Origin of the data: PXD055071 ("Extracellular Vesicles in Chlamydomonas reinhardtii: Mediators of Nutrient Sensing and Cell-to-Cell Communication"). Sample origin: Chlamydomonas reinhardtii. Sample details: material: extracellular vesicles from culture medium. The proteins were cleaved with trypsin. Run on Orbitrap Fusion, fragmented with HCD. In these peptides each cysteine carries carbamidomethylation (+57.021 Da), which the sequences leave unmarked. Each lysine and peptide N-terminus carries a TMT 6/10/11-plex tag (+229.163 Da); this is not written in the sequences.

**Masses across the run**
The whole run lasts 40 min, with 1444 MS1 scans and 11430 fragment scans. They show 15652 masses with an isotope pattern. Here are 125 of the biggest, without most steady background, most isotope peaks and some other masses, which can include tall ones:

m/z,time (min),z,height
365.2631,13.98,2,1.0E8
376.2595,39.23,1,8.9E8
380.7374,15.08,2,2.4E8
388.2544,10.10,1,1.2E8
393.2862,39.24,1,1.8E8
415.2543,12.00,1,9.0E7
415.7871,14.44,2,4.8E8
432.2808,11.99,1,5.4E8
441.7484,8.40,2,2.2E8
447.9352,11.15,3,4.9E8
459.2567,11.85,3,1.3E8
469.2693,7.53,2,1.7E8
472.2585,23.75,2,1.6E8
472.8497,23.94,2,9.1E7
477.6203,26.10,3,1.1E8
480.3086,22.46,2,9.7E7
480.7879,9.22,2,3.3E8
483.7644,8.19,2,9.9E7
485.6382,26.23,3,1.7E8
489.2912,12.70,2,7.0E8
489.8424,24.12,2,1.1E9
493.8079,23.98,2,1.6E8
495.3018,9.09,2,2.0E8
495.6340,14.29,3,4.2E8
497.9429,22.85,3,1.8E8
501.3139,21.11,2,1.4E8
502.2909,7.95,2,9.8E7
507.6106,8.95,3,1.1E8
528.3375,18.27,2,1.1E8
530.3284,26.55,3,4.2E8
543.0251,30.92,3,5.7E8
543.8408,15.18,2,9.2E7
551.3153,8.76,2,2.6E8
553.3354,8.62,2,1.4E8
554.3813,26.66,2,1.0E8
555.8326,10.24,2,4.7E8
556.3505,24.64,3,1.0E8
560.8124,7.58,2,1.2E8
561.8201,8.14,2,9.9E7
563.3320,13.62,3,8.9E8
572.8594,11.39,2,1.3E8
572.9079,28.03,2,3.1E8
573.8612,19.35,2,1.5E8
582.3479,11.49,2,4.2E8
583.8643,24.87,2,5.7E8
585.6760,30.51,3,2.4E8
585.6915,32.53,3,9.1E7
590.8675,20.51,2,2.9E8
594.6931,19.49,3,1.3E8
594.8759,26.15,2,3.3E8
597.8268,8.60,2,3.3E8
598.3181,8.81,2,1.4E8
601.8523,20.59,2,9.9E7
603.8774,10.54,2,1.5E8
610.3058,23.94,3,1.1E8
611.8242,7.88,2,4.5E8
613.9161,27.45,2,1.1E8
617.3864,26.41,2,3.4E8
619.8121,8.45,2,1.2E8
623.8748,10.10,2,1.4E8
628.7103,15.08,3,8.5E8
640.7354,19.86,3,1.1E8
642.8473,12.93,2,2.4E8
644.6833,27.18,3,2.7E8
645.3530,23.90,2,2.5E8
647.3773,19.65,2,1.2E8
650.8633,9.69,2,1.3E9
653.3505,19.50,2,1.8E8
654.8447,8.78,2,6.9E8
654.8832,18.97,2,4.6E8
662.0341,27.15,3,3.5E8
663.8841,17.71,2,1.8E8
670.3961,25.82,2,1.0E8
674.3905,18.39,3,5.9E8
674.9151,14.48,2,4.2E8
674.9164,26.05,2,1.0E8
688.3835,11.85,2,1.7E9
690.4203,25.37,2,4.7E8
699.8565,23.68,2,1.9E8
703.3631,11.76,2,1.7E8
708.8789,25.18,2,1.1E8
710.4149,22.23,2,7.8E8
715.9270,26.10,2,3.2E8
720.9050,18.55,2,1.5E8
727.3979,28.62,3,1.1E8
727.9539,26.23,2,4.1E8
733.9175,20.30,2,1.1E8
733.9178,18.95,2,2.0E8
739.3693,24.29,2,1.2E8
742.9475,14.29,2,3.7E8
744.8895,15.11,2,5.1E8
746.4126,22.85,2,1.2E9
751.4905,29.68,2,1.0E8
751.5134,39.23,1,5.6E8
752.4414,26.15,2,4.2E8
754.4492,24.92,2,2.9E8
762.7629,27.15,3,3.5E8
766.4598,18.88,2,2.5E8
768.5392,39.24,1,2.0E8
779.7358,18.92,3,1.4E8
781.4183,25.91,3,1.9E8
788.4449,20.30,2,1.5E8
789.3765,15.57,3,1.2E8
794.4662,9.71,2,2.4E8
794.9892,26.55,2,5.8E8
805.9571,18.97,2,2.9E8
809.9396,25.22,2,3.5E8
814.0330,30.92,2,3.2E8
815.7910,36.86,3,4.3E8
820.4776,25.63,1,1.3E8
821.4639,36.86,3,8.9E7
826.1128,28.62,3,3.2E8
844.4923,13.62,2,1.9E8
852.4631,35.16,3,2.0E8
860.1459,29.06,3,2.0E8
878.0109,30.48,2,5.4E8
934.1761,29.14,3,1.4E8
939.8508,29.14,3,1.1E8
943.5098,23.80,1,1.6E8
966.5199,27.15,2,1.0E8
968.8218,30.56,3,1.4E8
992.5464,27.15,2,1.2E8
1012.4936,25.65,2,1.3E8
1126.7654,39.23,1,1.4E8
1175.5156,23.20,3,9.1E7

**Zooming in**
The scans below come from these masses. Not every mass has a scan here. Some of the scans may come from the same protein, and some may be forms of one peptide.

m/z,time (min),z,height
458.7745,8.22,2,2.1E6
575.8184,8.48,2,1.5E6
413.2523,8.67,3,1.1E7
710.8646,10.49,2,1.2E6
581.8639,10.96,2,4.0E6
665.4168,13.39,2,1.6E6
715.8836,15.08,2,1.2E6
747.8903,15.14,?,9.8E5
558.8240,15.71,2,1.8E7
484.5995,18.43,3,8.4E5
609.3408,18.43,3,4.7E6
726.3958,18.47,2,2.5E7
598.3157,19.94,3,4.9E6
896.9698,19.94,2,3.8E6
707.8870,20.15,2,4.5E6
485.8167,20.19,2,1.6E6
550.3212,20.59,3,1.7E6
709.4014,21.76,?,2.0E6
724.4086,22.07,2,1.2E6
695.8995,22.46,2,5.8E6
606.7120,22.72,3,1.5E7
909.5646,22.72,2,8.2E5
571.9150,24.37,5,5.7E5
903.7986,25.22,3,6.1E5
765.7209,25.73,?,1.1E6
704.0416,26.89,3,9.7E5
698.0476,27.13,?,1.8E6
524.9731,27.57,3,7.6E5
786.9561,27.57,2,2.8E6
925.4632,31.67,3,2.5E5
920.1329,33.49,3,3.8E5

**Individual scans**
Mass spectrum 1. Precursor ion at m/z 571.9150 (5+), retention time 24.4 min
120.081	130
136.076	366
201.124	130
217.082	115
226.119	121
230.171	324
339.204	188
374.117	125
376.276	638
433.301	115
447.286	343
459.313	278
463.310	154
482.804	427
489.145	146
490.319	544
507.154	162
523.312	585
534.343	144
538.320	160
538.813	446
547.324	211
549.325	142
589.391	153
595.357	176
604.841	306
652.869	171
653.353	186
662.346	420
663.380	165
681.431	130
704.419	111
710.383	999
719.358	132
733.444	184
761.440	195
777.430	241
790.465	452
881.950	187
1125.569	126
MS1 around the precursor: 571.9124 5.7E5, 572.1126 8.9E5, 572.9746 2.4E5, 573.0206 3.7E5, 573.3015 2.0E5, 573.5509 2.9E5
What each peak is: [(376.28, "y1"), (447.29, "y3^2"), (482.80, "y4^2"), (547.32, "y5^2"), (604.84, "y6^2"), (662.35, "y7^2"), (719.36, "b4"), (538.81, "b5^2"), (595.36, "b6^2"), (652.87, "b7^2"), (710.38, "b8^2"), (881.95, "b11^2"), (538.32, "y5-18^2"), (653.35, "y7-18^2"), (217.08, "int. TD"), (230.17, "intact tag")]
ID: CLTDKIDDIDDEACKK
Assignment confidence: 0.99

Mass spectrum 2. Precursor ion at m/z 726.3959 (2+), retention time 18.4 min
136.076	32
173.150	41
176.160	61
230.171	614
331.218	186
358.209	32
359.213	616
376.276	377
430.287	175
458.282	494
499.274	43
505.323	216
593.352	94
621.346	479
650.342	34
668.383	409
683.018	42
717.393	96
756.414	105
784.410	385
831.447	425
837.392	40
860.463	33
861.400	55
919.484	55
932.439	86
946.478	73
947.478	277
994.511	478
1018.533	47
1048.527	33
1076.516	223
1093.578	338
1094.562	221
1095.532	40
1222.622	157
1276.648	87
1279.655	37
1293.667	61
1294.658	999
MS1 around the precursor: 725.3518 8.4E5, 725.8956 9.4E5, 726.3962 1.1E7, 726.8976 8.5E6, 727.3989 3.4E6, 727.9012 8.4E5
What each peak is: [(376.28, "y1"), (505.32, "y2"), (668.38, "y3"), (831.45, "y4"), (994.51, "y5"), (1093.58, "y6"), (359.21, "b1"), (458.28, "b2"), (621.35, "b3"), (784.41, "b4"), (947.48, "b5"), (1076.52, "b6"), (331.22, "a1"), (430.29, "a2"), (593.35, "a3"), (756.41, "a4"), (919.48, "a5"), (1048.53, "a6"), (717.39, "p-18^2"), (136.08, "imm(Y)"), (230.17, "intact tag")]
ID: EVYYYEK
Assignment confidence: 0.99

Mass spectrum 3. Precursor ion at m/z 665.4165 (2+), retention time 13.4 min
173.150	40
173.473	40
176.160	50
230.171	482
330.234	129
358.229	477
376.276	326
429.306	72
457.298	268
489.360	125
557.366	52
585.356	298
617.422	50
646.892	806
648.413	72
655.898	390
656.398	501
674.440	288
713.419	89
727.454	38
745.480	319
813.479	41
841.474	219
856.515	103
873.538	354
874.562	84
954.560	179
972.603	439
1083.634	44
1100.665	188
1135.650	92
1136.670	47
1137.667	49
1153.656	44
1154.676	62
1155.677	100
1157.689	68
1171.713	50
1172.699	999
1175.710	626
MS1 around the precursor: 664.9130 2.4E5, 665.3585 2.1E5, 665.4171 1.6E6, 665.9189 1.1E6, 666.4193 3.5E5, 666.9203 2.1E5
What each peak is: [(376.28, "y1"), (489.36, "y2"), (617.42, "y3"), (674.44, "y4"), (745.48, "y5"), (873.54, "y6"), (972.60, "y7"), (358.23, "b1"), (457.30, "b2"), (585.36, "b3"), (656.40, "b4"), (713.42, "b5"), (841.47, "b6"), (954.56, "b7"), (856.52, "y6-17"), (330.23, "a1"), (429.31, "a2"), (557.37, "a3"), (813.48, "a6"), (230.17, "intact tag")]
ID: QVQAGQLK
Assignment confidence: 0.99

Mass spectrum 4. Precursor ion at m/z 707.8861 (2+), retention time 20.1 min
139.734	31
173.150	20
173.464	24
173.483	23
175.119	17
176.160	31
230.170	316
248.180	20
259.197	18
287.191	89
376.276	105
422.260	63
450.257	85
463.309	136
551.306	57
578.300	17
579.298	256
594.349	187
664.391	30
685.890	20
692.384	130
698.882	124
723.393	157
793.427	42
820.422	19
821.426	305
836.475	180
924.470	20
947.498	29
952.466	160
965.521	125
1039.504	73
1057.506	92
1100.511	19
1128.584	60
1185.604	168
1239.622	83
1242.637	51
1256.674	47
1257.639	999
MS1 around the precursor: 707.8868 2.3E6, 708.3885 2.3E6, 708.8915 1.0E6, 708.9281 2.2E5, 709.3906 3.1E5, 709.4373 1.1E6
What each peak is: [(376.28, "y1"), (463.31, "y2"), (594.35, "y3"), (723.39, "y4"), (836.48, "y5"), (965.52, "y6"), (1128.58, "y7"), (287.19, "b1"), (450.26, "b2"), (579.30, "b3"), (692.38, "b4"), (821.43, "b5"), (952.47, "b6"), (1039.50, "b7"), (259.20, "a1"), (422.26, "a2"), (551.31, "a3"), (664.39, "a4"), (793.43, "a5"), (924.47, "a6"), (698.88, "p-18^2"), (230.17, "intact tag")]
ID: GYELEMSK
Assignment confidence: 0.99

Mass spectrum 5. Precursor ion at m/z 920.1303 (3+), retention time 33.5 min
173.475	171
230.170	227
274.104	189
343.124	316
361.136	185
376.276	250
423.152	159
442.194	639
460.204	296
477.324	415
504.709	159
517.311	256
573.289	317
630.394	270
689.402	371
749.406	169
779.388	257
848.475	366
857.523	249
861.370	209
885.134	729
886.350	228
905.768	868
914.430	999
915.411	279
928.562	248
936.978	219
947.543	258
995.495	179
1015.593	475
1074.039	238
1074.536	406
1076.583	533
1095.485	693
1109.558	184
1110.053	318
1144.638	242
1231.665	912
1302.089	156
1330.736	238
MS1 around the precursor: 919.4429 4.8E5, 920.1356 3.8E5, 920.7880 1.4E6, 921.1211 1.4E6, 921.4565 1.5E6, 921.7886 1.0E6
What each peak is: [(861.37, "y9"), (1095.49, "y11"), (749.41, "b4"), (848.48, "b5"), (947.54, "b6"), (1076.58, "b7"), (230.17, "intact tag")]
ID: YQDLVVEPFLMVPHGEGGDAEAR
Assignment confidence: 0.90

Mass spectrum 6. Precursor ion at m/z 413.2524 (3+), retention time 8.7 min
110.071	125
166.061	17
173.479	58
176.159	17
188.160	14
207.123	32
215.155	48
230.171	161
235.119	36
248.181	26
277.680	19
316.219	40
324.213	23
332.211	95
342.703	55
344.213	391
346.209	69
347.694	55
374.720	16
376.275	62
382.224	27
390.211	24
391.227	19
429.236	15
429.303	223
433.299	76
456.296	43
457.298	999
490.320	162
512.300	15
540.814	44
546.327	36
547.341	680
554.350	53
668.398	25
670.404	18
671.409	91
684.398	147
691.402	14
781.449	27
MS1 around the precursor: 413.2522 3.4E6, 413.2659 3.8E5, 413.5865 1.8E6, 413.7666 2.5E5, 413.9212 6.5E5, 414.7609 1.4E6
What each peak is: [(376.28, "y1"), (433.30, "y2"), (490.32, "y3"), (547.34, "y4"), (684.40, "y5"), (342.70, "y5^2"), (781.45, "y6"), (391.23, "y6^2"), (344.21, "b1"), (457.30, "b2"), (554.35, "b3"), (691.40, "b4"), (346.21, "b4^2"), (374.72, "b5^2"), (316.22, "a1"), (429.30, "a2"), (207.12, "int. PH-28"), (235.12, "int. PH"), (110.07, "imm(H)"), (230.17, "intact tag")]
ID: NIPHGGGK
Assignment confidence: 0.99

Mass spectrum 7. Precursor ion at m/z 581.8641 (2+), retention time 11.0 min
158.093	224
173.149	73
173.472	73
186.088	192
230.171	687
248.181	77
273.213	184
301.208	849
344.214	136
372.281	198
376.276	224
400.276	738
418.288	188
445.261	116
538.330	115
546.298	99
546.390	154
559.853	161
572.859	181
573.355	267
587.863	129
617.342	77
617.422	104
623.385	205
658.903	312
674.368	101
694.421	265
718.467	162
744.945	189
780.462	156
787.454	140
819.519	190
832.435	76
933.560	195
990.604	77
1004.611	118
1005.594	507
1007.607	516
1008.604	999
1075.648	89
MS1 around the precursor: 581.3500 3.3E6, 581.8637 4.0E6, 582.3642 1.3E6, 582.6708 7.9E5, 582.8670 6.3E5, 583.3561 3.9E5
What each peak is: [(376.28, "y1"), (617.42, "y4"), (718.47, "y5"), (819.52, "y6"), (344.21, "b1"), (445.26, "b2"), (617.34, "b4"), (674.37, "b5"), (787.45, "b6"), (572.86, "p-18^2"), (573.36, "p-17^2"), (230.17, "intact tag")]
ID: NTTAGLK
Assignment confidence: 0.99

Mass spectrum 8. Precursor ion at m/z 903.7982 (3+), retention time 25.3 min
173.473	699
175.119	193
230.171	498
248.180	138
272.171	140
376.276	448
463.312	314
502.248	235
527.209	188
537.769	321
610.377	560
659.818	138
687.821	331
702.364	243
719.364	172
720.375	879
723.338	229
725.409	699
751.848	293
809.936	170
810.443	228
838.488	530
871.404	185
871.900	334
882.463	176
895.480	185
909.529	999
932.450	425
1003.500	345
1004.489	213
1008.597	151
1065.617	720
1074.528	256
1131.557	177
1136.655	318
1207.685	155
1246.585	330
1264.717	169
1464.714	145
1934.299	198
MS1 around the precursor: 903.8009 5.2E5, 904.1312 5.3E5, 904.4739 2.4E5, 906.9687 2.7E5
What each peak is: [(376.28, "y1"), (463.31, "y2"), (610.38, "y3"), (725.41, "y4"), (838.49, "y5"), (909.53, "y6"), (1008.60, "y7"), (1065.62, "y8"), (1136.66, "y9"), (1207.69, "y10"), (1264.72, "y11"), (720.38, "b6"), (932.45, "b8"), (1003.50, "b9"), (1074.53, "b10"), (1131.56, "b11"), (1246.59, "b12"), (702.36, "b6-18"), (527.21, "int. PDAAGD"), (230.17, "intact tag")]
ID: AGSSSTPDAAGDAGAGAAGVAIDFSK
Assignment confidence: 0.99

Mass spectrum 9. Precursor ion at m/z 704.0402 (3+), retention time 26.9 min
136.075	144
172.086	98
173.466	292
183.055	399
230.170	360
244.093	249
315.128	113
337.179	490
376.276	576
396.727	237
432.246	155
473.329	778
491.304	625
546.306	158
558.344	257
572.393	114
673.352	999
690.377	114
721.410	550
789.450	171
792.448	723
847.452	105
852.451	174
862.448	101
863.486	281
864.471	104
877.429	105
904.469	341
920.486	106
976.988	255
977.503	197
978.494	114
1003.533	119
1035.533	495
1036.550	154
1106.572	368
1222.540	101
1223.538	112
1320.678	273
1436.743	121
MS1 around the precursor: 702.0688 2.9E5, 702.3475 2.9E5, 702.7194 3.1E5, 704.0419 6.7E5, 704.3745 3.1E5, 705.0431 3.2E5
What each peak is: [(1320.68, "y9"), (230.17, "intact tag")]
ID: QLGDFEEALEGCKR
Assignment confidence: 0.60

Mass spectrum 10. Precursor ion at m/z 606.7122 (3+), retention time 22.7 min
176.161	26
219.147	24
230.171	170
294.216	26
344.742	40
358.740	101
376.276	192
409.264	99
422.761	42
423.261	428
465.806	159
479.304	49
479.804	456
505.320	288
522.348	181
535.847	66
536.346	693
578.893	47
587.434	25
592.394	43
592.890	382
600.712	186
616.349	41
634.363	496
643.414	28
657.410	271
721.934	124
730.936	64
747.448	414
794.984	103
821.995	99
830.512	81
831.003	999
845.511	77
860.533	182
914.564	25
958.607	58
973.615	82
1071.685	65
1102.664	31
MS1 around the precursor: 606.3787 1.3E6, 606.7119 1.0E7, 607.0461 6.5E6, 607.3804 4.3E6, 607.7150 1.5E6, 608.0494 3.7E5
What each peak is: [(376.28, "y1"), (505.32, "y2"), (634.36, "y3"), (747.45, "y4"), (860.53, "y5"), (973.62, "y6"), (1102.66, "y7"), (616.35, "y8^2"), (587.43, "b1"), (294.22, "b1^2"), (358.74, "b2^2"), (845.51, "b3"), (423.26, "b3^2"), (958.61, "b4"), (479.80, "b4^2"), (1071.69, "b5"), (536.35, "b5^2"), (592.89, "b6^2"), (657.41, "b7^2"), (721.93, "b8^2"), (600.71, "p-18^3"), (230.17, "intact tag")]
ID: KEELLLEEK
Assignment confidence: 0.99

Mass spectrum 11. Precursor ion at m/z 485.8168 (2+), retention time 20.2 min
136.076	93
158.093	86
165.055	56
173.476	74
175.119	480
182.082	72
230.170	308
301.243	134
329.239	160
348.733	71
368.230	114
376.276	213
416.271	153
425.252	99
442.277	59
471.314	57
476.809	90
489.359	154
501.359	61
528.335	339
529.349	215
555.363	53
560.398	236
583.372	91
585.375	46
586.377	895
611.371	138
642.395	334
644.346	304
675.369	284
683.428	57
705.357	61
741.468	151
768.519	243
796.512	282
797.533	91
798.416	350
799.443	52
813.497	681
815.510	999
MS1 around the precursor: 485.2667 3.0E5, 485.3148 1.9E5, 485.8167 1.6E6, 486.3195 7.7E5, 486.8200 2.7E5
What each peak is: [(175.12, "y1"), (442.28, "y4"), (555.36, "y5"), (642.40, "y6"), (329.24, "b1"), (416.27, "b2"), (529.35, "b3"), (586.38, "b4"), (683.43, "b5"), (796.51, "b6"), (158.09, "y1-17"), (368.23, "y3-17"), (425.25, "y4-17"), (301.24, "a1"), (501.36, "a3"), (768.52, "a6"), (476.81, "p-18^2"), (230.17, "intact tag")]
ID: VSLGPLR
Assignment confidence: 0.90

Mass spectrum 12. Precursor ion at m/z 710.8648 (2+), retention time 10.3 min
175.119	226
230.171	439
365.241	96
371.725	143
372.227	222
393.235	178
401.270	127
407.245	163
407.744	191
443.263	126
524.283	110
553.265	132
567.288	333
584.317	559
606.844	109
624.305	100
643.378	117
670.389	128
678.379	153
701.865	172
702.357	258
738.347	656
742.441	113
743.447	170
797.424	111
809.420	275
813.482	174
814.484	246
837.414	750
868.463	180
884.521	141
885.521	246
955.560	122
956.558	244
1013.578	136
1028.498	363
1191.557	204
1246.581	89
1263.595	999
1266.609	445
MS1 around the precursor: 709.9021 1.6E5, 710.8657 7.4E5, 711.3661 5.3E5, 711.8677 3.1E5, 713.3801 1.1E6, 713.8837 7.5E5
What each peak is: [(175.12, "y1"), (584.32, "y6"), (797.42, "y8"), (868.46, "y9"), (1028.50, "y10"), (393.24, "b1"), (553.27, "b2"), (624.31, "b3"), (738.35, "b4"), (837.41, "b5"), (567.29, "y6-17"), (365.24, "a1"), (809.42, "a5"), (701.87, "p-18^2"), (702.36, "p-17^2"), (230.17, "intact tag")]
ID: YCANVPPGSAR
Assignment confidence: 0.99

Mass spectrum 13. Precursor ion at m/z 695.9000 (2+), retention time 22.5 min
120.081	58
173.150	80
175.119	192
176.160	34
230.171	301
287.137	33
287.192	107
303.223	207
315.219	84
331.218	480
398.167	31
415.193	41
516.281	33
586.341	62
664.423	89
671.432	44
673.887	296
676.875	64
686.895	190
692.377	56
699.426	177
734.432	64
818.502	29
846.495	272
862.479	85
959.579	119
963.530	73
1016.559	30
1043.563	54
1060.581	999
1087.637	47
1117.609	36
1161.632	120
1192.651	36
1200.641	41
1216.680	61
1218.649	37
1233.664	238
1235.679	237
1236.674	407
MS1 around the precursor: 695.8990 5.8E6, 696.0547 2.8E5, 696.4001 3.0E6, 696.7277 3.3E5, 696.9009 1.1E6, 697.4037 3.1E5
What each peak is: [(175.12, "y1"), (692.38, "y5"), (862.48, "y7"), (963.53, "y8"), (1060.58, "y9"), (331.22, "b1"), (586.34, "b4"), (699.43, "b5"), (846.50, "b6"), (959.58, "b7"), (1087.64, "b8"), (1216.68, "b9"), (287.14, "y2-17"), (415.19, "y3-17"), (1043.56, "y9-17"), (303.22, "a1"), (671.43, "a5"), (818.50, "a6"), (686.90, "p-18^2"), (516.28, "int. PTGLF"), (120.08, "imm(F)"), (230.17, "intact tag")]
ID: TPTGLFIQER
Assignment confidence: 0.99

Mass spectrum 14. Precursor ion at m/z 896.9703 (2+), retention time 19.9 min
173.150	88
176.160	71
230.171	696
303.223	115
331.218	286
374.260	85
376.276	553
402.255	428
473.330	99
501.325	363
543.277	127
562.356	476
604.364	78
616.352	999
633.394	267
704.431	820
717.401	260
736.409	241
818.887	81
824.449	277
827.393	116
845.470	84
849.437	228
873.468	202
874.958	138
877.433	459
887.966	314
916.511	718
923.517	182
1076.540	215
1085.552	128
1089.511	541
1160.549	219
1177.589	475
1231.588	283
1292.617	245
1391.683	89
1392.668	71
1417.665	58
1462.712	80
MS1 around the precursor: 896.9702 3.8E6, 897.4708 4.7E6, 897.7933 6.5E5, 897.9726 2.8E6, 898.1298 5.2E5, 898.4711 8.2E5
What each peak is: [(376.28, "y1"), (562.36, "y2"), (633.39, "y3"), (704.43, "y4"), (916.51, "y6"), (1076.54, "y7"), (1177.59, "y8"), (1292.62, "y9"), (1391.68, "y10"), (1462.71, "y11"), (331.22, "b1"), (402.26, "b2"), (501.33, "b3"), (616.35, "b4"), (717.40, "b5"), (877.43, "b6"), (1089.51, "b8"), (1160.55, "b9"), (1231.59, "b10"), (1417.67, "b11"), (303.22, "a1"), (374.26, "a2"), (473.33, "a3"), (849.44, "a6"), (887.97, "p-18^2"), (230.17, "intact tag")]
ID: TAVDTCPDAAWK
Assignment confidence: 0.99

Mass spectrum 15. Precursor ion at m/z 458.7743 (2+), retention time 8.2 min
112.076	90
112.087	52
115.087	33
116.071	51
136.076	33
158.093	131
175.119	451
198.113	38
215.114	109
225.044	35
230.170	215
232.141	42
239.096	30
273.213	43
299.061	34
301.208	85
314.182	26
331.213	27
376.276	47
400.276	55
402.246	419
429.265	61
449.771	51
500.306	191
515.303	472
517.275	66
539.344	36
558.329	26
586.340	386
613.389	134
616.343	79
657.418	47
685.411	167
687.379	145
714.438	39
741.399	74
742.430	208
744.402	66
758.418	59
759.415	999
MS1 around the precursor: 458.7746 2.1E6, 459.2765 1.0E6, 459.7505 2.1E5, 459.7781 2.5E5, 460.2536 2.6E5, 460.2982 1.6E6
What each peak is: [(175.12, "y1"), (232.14, "y2"), (331.21, "y3"), (402.25, "y4"), (517.28, "y5"), (616.34, "y6"), (301.21, "b1"), (400.28, "b2"), (515.30, "b3"), (586.34, "b4"), (685.41, "b5"), (742.43, "b6"), (158.09, "y1-17"), (215.11, "y2-17"), (314.18, "y3-17"), (273.21, "a1"), (657.42, "a5"), (714.44, "a6"), (449.77, "p-18^2"), (112.09, "imm(R-17)"), (230.17, "intact tag")]
ID: AVDAVGR
Assignment confidence: 0.95

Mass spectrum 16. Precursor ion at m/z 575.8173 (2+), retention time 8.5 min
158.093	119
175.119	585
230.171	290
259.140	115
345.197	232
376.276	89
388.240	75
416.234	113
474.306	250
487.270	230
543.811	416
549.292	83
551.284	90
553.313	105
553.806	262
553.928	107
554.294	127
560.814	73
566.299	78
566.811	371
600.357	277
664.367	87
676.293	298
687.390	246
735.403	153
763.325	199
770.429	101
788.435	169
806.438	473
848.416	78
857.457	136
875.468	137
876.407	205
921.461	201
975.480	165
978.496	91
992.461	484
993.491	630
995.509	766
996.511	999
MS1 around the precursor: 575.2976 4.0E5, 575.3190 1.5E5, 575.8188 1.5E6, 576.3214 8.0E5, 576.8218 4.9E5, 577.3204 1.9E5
What each peak is: [(175.12, "y1"), (551.28, "y5"), (664.37, "y6"), (735.40, "y7"), (806.44, "y8"), (345.20, "b1"), (416.23, "b2"), (487.27, "b3"), (600.36, "b4"), (687.39, "b5"), (788.44, "b6"), (875.47, "b7"), (158.09, "y1-17"), (259.14, "y2-17"), (770.43, "b6-18"), (857.46, "b7-18"), (388.24, "a2"), (566.81, "p-18^2"), (230.17, "intact tag")]
ID: DAALSTSTR
Assignment confidence: 0.99

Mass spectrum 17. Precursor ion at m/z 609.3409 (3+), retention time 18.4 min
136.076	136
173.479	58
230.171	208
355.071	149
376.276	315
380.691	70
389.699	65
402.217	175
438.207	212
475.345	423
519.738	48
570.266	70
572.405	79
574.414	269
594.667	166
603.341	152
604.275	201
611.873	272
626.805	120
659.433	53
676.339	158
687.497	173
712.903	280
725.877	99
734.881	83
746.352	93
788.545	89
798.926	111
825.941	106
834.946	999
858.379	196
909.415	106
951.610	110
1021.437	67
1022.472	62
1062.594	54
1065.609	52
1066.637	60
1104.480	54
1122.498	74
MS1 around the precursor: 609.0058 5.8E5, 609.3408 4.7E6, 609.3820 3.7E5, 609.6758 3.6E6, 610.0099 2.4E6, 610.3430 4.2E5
What each peak is: [(376.28, "y1"), (475.35, "y2"), (574.41, "y3"), (687.50, "y4"), (788.55, "y5"), (951.61, "y6"), (1066.64, "y7"), (611.87, "y8^2"), (712.90, "y10^2"), (402.22, "b2"), (604.28, "b4"), (380.69, "b5^2"), (438.21, "b6^2"), (519.74, "b7^2"), (570.27, "b8^2"), (626.81, "b9^2"), (676.34, "b10^2"), (725.88, "b11^2"), (858.38, "b6-17"), (1021.44, "b7-17"), (1122.50, "b8-17"), (603.34, "p-18^3"), (136.08, "imm(Y)"), (230.17, "intact tag")]
ID: GDSDRDYTLVVK
Assignment confidence: 0.99

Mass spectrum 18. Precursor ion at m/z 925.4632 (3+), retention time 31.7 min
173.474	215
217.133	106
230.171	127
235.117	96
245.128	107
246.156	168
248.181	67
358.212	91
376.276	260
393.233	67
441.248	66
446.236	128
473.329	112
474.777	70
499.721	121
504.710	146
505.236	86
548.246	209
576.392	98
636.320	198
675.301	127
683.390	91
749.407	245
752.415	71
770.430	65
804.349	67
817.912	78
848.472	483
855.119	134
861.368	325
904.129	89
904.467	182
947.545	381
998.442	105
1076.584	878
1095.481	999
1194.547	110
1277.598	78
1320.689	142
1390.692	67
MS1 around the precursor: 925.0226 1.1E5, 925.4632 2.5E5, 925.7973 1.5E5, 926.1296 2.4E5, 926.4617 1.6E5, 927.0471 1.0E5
Compared with scan 5, the neutral mass is about 16.00 Da heavier. Recurring here: scan 5's b4, b5, b6, b7, y9 and y11.
What each peak is: [(246.16, "y2"), (446.24, "y4"), (675.30, "y7"), (804.35, "y8"), (861.37, "y9"), (998.44, "y10"), (499.72, "y10^2"), (1095.48, "y11"), (548.25, "y11^2"), (1194.55, "y12"), (393.23, "b1"), (636.32, "b3"), (749.41, "b4"), (848.47, "b5"), (947.55, "b6"), (1076.58, "b7"), (1320.69, "b9"), (904.13, "p-64^3"), (217.13, "int. PF-28"), (235.12, "int. PH"), (245.13, "int. PF"), (358.21, "int. PFL"), (230.17, "intact tag"), (904.47, "p-64^3 M+1")]
ID: YQDLVVEPFLM(ox)VPHGEGGDAEAR
Assignment confidence: 0.99

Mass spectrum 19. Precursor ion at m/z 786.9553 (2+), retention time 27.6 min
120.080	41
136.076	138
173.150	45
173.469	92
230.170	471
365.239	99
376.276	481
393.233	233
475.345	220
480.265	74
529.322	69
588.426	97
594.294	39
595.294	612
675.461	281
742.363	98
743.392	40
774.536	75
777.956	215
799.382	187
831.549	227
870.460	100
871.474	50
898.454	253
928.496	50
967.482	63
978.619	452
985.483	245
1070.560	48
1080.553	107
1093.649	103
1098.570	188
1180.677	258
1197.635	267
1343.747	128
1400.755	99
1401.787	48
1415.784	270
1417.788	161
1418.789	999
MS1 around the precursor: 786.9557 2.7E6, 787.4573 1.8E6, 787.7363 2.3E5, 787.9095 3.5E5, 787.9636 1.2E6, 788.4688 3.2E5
What each peak is: [(376.28, "y1"), (475.35, "y2"), (588.43, "y3"), (675.46, "y4"), (774.54, "y5"), (831.55, "y6"), (978.62, "y7"), (1093.65, "y8"), (1180.68, "y9"), (393.23, "b1"), (480.27, "b2"), (595.29, "b3"), (742.36, "b4"), (799.38, "b5"), (898.45, "b6"), (985.48, "b7"), (1098.57, "b8"), (1197.64, "b9"), (967.48, "b7-18"), (1080.55, "b8-18"), (365.24, "a1"), (870.46, "a6"), (777.96, "p-18^2"), (120.08, "imm(F)"), (136.08, "imm(Y)"), (230.17, "intact tag")]
ID: YSDFGVSIVK
Assignment confidence: 0.99

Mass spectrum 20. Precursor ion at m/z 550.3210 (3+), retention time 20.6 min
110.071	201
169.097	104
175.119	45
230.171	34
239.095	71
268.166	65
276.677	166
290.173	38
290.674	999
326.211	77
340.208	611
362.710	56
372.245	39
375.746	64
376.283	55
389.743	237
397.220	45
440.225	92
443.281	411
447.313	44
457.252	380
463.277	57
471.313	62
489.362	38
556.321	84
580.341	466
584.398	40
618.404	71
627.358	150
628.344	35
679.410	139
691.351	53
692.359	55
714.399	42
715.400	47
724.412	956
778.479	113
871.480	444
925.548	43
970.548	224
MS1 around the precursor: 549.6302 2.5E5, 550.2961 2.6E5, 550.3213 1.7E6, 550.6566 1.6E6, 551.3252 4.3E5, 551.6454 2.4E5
What each peak is: [(175.12, "y1"), (457.25, "y5"), (556.32, "y6"), (627.36, "y7"), (724.41, "y8"), (362.71, "y8^2"), (871.48, "y9"), (970.55, "y10"), (372.25, "b2"), (443.28, "b3"), (580.34, "b4"), (290.67, "b4^2"), (679.41, "b5"), (340.21, "b5^2"), (778.48, "b6"), (389.74, "b6^2"), (925.55, "b7"), (463.28, "b7^2"), (440.23, "y5-17"), (169.10, "int. PA"), (268.17, "int. PAV"), (110.07, "imm(H)"), (230.17, "intact tag")]
ID: AAAHVVFPAVPAGGR
Assignment confidence: 0.99

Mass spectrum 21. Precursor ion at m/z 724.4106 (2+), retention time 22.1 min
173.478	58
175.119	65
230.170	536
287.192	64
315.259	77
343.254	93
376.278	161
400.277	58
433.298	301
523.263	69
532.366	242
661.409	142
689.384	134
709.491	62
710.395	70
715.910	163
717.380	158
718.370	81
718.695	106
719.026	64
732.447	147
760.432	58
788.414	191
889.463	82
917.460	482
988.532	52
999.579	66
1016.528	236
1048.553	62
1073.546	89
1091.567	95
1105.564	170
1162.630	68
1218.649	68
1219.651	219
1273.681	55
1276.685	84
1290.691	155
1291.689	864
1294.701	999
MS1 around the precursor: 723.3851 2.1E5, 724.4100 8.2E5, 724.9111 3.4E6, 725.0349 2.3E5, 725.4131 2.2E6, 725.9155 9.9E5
What each peak is: [(175.12, "y1"), (523.26, "y4"), (1048.55, "y9"), (1105.56, "y10"), (343.25, "b1"), (400.28, "b2"), (315.26, "a1"), (230.17, "intact tag")]
ID: LGPLVSEGQYR
Assignment confidence: 0.90

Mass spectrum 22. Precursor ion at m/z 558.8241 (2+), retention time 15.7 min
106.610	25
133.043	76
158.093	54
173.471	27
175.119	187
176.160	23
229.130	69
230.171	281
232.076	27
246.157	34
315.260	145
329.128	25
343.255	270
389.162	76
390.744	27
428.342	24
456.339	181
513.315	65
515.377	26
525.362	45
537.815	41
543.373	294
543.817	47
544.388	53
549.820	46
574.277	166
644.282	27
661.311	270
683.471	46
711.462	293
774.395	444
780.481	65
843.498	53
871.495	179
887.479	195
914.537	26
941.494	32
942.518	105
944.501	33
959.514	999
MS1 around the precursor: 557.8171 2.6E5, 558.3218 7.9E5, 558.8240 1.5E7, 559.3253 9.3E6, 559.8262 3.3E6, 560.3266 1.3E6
What each peak is: [(175.12, "y1"), (246.16, "y2"), (574.28, "y5"), (661.31, "y6"), (774.40, "y7"), (343.26, "b1"), (456.34, "b2"), (543.37, "b3"), (711.46, "b5"), (871.50, "b6"), (158.09, "y1-17"), (229.13, "y2-17"), (389.16, "y3-17"), (644.28, "y6-17"), (525.36, "b3-18"), (315.26, "a1"), (428.34, "a2"), (515.38, "a3"), (683.47, "a5"), (843.50, "a6"), (549.82, "p-18^2"), (232.08, "int. AC"), (329.13, "int. PAC"), (133.04, "imm(C(cam))"), (230.17, "intact tag")]
ID: LLSPACAR
Assignment confidence: 0.99

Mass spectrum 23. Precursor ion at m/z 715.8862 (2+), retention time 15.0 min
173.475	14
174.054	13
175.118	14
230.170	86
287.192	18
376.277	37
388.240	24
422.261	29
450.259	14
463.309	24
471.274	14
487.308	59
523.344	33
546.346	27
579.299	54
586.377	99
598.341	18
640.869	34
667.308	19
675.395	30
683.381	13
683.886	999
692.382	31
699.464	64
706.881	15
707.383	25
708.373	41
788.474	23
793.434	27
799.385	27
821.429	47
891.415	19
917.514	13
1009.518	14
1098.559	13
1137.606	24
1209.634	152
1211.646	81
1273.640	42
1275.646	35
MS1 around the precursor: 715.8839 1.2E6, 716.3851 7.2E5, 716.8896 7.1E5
Against scan 4, this peptide measures about 16.00 Da heavier. The peaks in common include scan 4's b1, b2, b3, b4, b5, y1 and y2.
What each peak is: [(376.28, "y1"), (463.31, "y2"), (287.19, "b1"), (450.26, "b2"), (579.30, "b3"), (692.38, "b4"), (821.43, "b5"), (546.35, "y3-64"), (788.47, "y5-64"), (917.51, "y6-64"), (422.26, "a2"), (793.43, "a5"), (683.89, "p-64^2"), (706.88, "p-18^2"), (230.17, "intact tag"), (707.38, "p-18^2 M+1")]
ID: GYELEM(ox)SK
Assignment confidence: 0.90

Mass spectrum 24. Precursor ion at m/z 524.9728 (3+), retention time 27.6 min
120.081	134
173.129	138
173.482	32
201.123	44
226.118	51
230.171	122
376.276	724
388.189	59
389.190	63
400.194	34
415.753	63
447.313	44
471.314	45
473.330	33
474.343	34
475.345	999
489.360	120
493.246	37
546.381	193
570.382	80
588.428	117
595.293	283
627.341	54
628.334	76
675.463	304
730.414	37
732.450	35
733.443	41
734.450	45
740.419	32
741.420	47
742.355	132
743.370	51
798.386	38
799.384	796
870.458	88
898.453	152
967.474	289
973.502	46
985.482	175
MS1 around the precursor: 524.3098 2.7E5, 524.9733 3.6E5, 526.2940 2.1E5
The same neutral mass as scan 19, at another charge and at about the same time. Recurring here: scan 19's b4, b5, b6, b7, y1, y2, y3 and y4.
What each peak is: [(376.28, "y1"), (475.35, "y2"), (588.43, "y3"), (675.46, "y4"), (595.29, "b3"), (742.36, "b4"), (799.38, "b5"), (898.45, "b6"), (985.48, "b7"), (967.47, "b7-18"), (870.46, "a6"), (173.13, "int. SI-28"), (201.12, "int. SI"), (120.08, "imm(F)"), (230.17, "intact tag")]
ID: YSDFGVSIVK
Assignment confidence: 0.99
Looks chimeric with: LGAVCENLLK (3+), giving b3 471.31, y2 489.36, b4 570.38, b5 730.41, b7 973.50

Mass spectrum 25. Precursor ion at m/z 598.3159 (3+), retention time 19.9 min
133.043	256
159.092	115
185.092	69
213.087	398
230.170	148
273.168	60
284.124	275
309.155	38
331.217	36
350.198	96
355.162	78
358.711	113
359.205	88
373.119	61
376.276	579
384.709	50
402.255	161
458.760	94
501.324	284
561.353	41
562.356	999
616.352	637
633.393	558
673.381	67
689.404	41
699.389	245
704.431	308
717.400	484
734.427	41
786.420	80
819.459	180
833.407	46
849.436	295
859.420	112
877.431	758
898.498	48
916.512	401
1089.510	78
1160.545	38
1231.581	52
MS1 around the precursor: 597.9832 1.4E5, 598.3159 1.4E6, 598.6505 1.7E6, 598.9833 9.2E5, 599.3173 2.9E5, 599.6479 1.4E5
Same neutral mass as scan 14, at another charge and at about the same time. The peaks in common include scan 14's b8, b9, b10, y1, y2, y3, y4 and y6.
What each peak is: [(376.28, "y1"), (562.36, "y2"), (633.39, "y3"), (704.43, "y4"), (819.46, "y5"), (916.51, "y6"), (458.76, "y6^2"), (331.22, "b1"), (402.26, "b2"), (501.32, "b3"), (616.35, "b4"), (717.40, "b5"), (877.43, "b6"), (1089.51, "b8"), (1160.55, "b9"), (1231.58, "b10"), (273.17, "y2-17^2"), (898.50, "y6-18"), (699.39, "b5-18"), (859.42, "b6-18"), (689.40, "a5"), (849.44, "a6"), (185.09, "int. PD-28"), (213.09, "int. PD"), (284.12, "int. PDA"), (355.16, "int. PDAA"), (373.12, "int. CPD"), (133.04, "imm(C(cam))"), (159.09, "imm(W)"), (230.17, "intact tag")]
ID: TAVDTCPDAAWK
Assignment confidence: 0.99

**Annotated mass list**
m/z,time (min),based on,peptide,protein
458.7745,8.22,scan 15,AVDAVGR,Uncharacterized protein (A0A2K3DS55)
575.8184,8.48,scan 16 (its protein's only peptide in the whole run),DAALSTSTR,Uncharacterized protein (A0A2K3E0F6) (rests on one peptide)
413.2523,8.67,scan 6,NIPHGGGK,Golgi apparatus protein 1 (A0A2K3D2H8)
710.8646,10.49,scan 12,YCANVPPGSAR,Golgi apparatus protein 1 (A0A2K3D2H8)
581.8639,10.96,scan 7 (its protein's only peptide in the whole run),NTTAGLK,PSAK (rests on one peptide)
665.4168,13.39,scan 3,QVQAGQLK,Uncharacterized protein (A0A2K3DS55)
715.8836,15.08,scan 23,GYELEM(ox)SK,Golgi apparatus protein 1 (A0A2K3D2H8)
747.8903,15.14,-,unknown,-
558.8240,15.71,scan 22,LLSPACAR,Golgi apparatus protein 1 (A0A2K3D2H8)
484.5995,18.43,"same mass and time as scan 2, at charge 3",EVYYYEK,Golgi apparatus protein 1 (A0A2K3D2H8)
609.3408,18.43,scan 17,GDSDRDYTLVVK,Golgi apparatus protein 1 (A0A2K3D2H8)
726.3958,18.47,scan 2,EVYYYEK,Golgi apparatus protein 1 (A0A2K3D2H8)
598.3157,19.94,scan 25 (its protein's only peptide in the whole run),TAVDTCPDAAWK,Uncharacterized protein (A0A2K3DUY5) (rests on one peptide)
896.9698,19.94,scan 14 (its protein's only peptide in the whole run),TAVDTCPDAAWK,Uncharacterized protein (A0A2K3DUY5) (rests on one peptide)
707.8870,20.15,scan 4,GYELEMSK,Golgi apparatus protein 1 (A0A2K3D2H8)
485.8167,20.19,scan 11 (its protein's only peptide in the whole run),VSLGPLR,Uncharacterized protein (A0A2K3CUC8) (rests on one peptide)
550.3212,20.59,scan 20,AAAHVVFPAVPAGGR,SAP domain-containing protein (A0A0M5MUP5)
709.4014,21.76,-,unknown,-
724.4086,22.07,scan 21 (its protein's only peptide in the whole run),LGPLVSEGQYR,Aldehyde dehydrogenase domain-containing protein (A8JAX9) (rests on one peptide)
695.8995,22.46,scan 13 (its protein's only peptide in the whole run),TPTGLFIQER,Phosphoglycerate mutase (A0A2K3DQE1) (rests on one peptide)
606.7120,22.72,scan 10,KEELLLEEK,Golgi apparatus protein 1 (A0A2K3D2H8)
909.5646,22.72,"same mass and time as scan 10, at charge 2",KEELLLEEK,Golgi apparatus protein 1 (A0A2K3D2H8)
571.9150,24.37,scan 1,CLTDKIDDIDDEACKK,Golgi apparatus protein 1 (A0A2K3D2H8)
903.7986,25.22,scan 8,AGSSSTPDAAGDAGAGAAGVAIDFSK,SAP domain-containing protein (A0A0M5MUP5)
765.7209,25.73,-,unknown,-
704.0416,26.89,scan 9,QLGDFEEALEGCKR (uncertain),"Uncharacterized protein (A0A2K3DS55), if the peptide is right"
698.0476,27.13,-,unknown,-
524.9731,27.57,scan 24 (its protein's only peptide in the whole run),YSDFGVSIVK,Uncharacterized protein (A0A2K3D657) (rests on one peptide)
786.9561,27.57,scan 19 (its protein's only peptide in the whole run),YSDFGVSIVK,Uncharacterized protein (A0A2K3D657) (rests on one peptide)
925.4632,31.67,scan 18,YQDLVVEPFLM(ox)VPHGEGGDAEAR,SAP domain-containing protein (A0A0M5MUP5)
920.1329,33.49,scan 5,YQDLVVEPFLMVPHGEGGDAEAR,SAP domain-containing protein (A0A0M5MUP5)

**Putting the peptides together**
- Scans 1, 2, 4, 6, 10, 12, 17, 22 and 23: 8 peptides of Golgi apparatus protein 1 (CHLRE_12g512000v5, A0A2K3D2H8). These scans cover residues 577-587, 638-645, 669-676, 715-737, 788-796, 990-997 and 1078-1089 of its 1094 residues.
- Scans 3 and 15: 2 peptides of Uncharacterized protein (CHLRE_05g246950v5, A0A2K3DS55). These scans cover residues 40-46 and 129-136 of its 466 residues. Scan 9 may belong here too.
- Scans 5, 8, 18 and 20: 3 peptides of SAP domain-containing protein (CHLRE_15g635650v5, A0A0M5MUP5). These scans cover residues 392-417, 823-837 and 2046-2068 of its 2794 residues.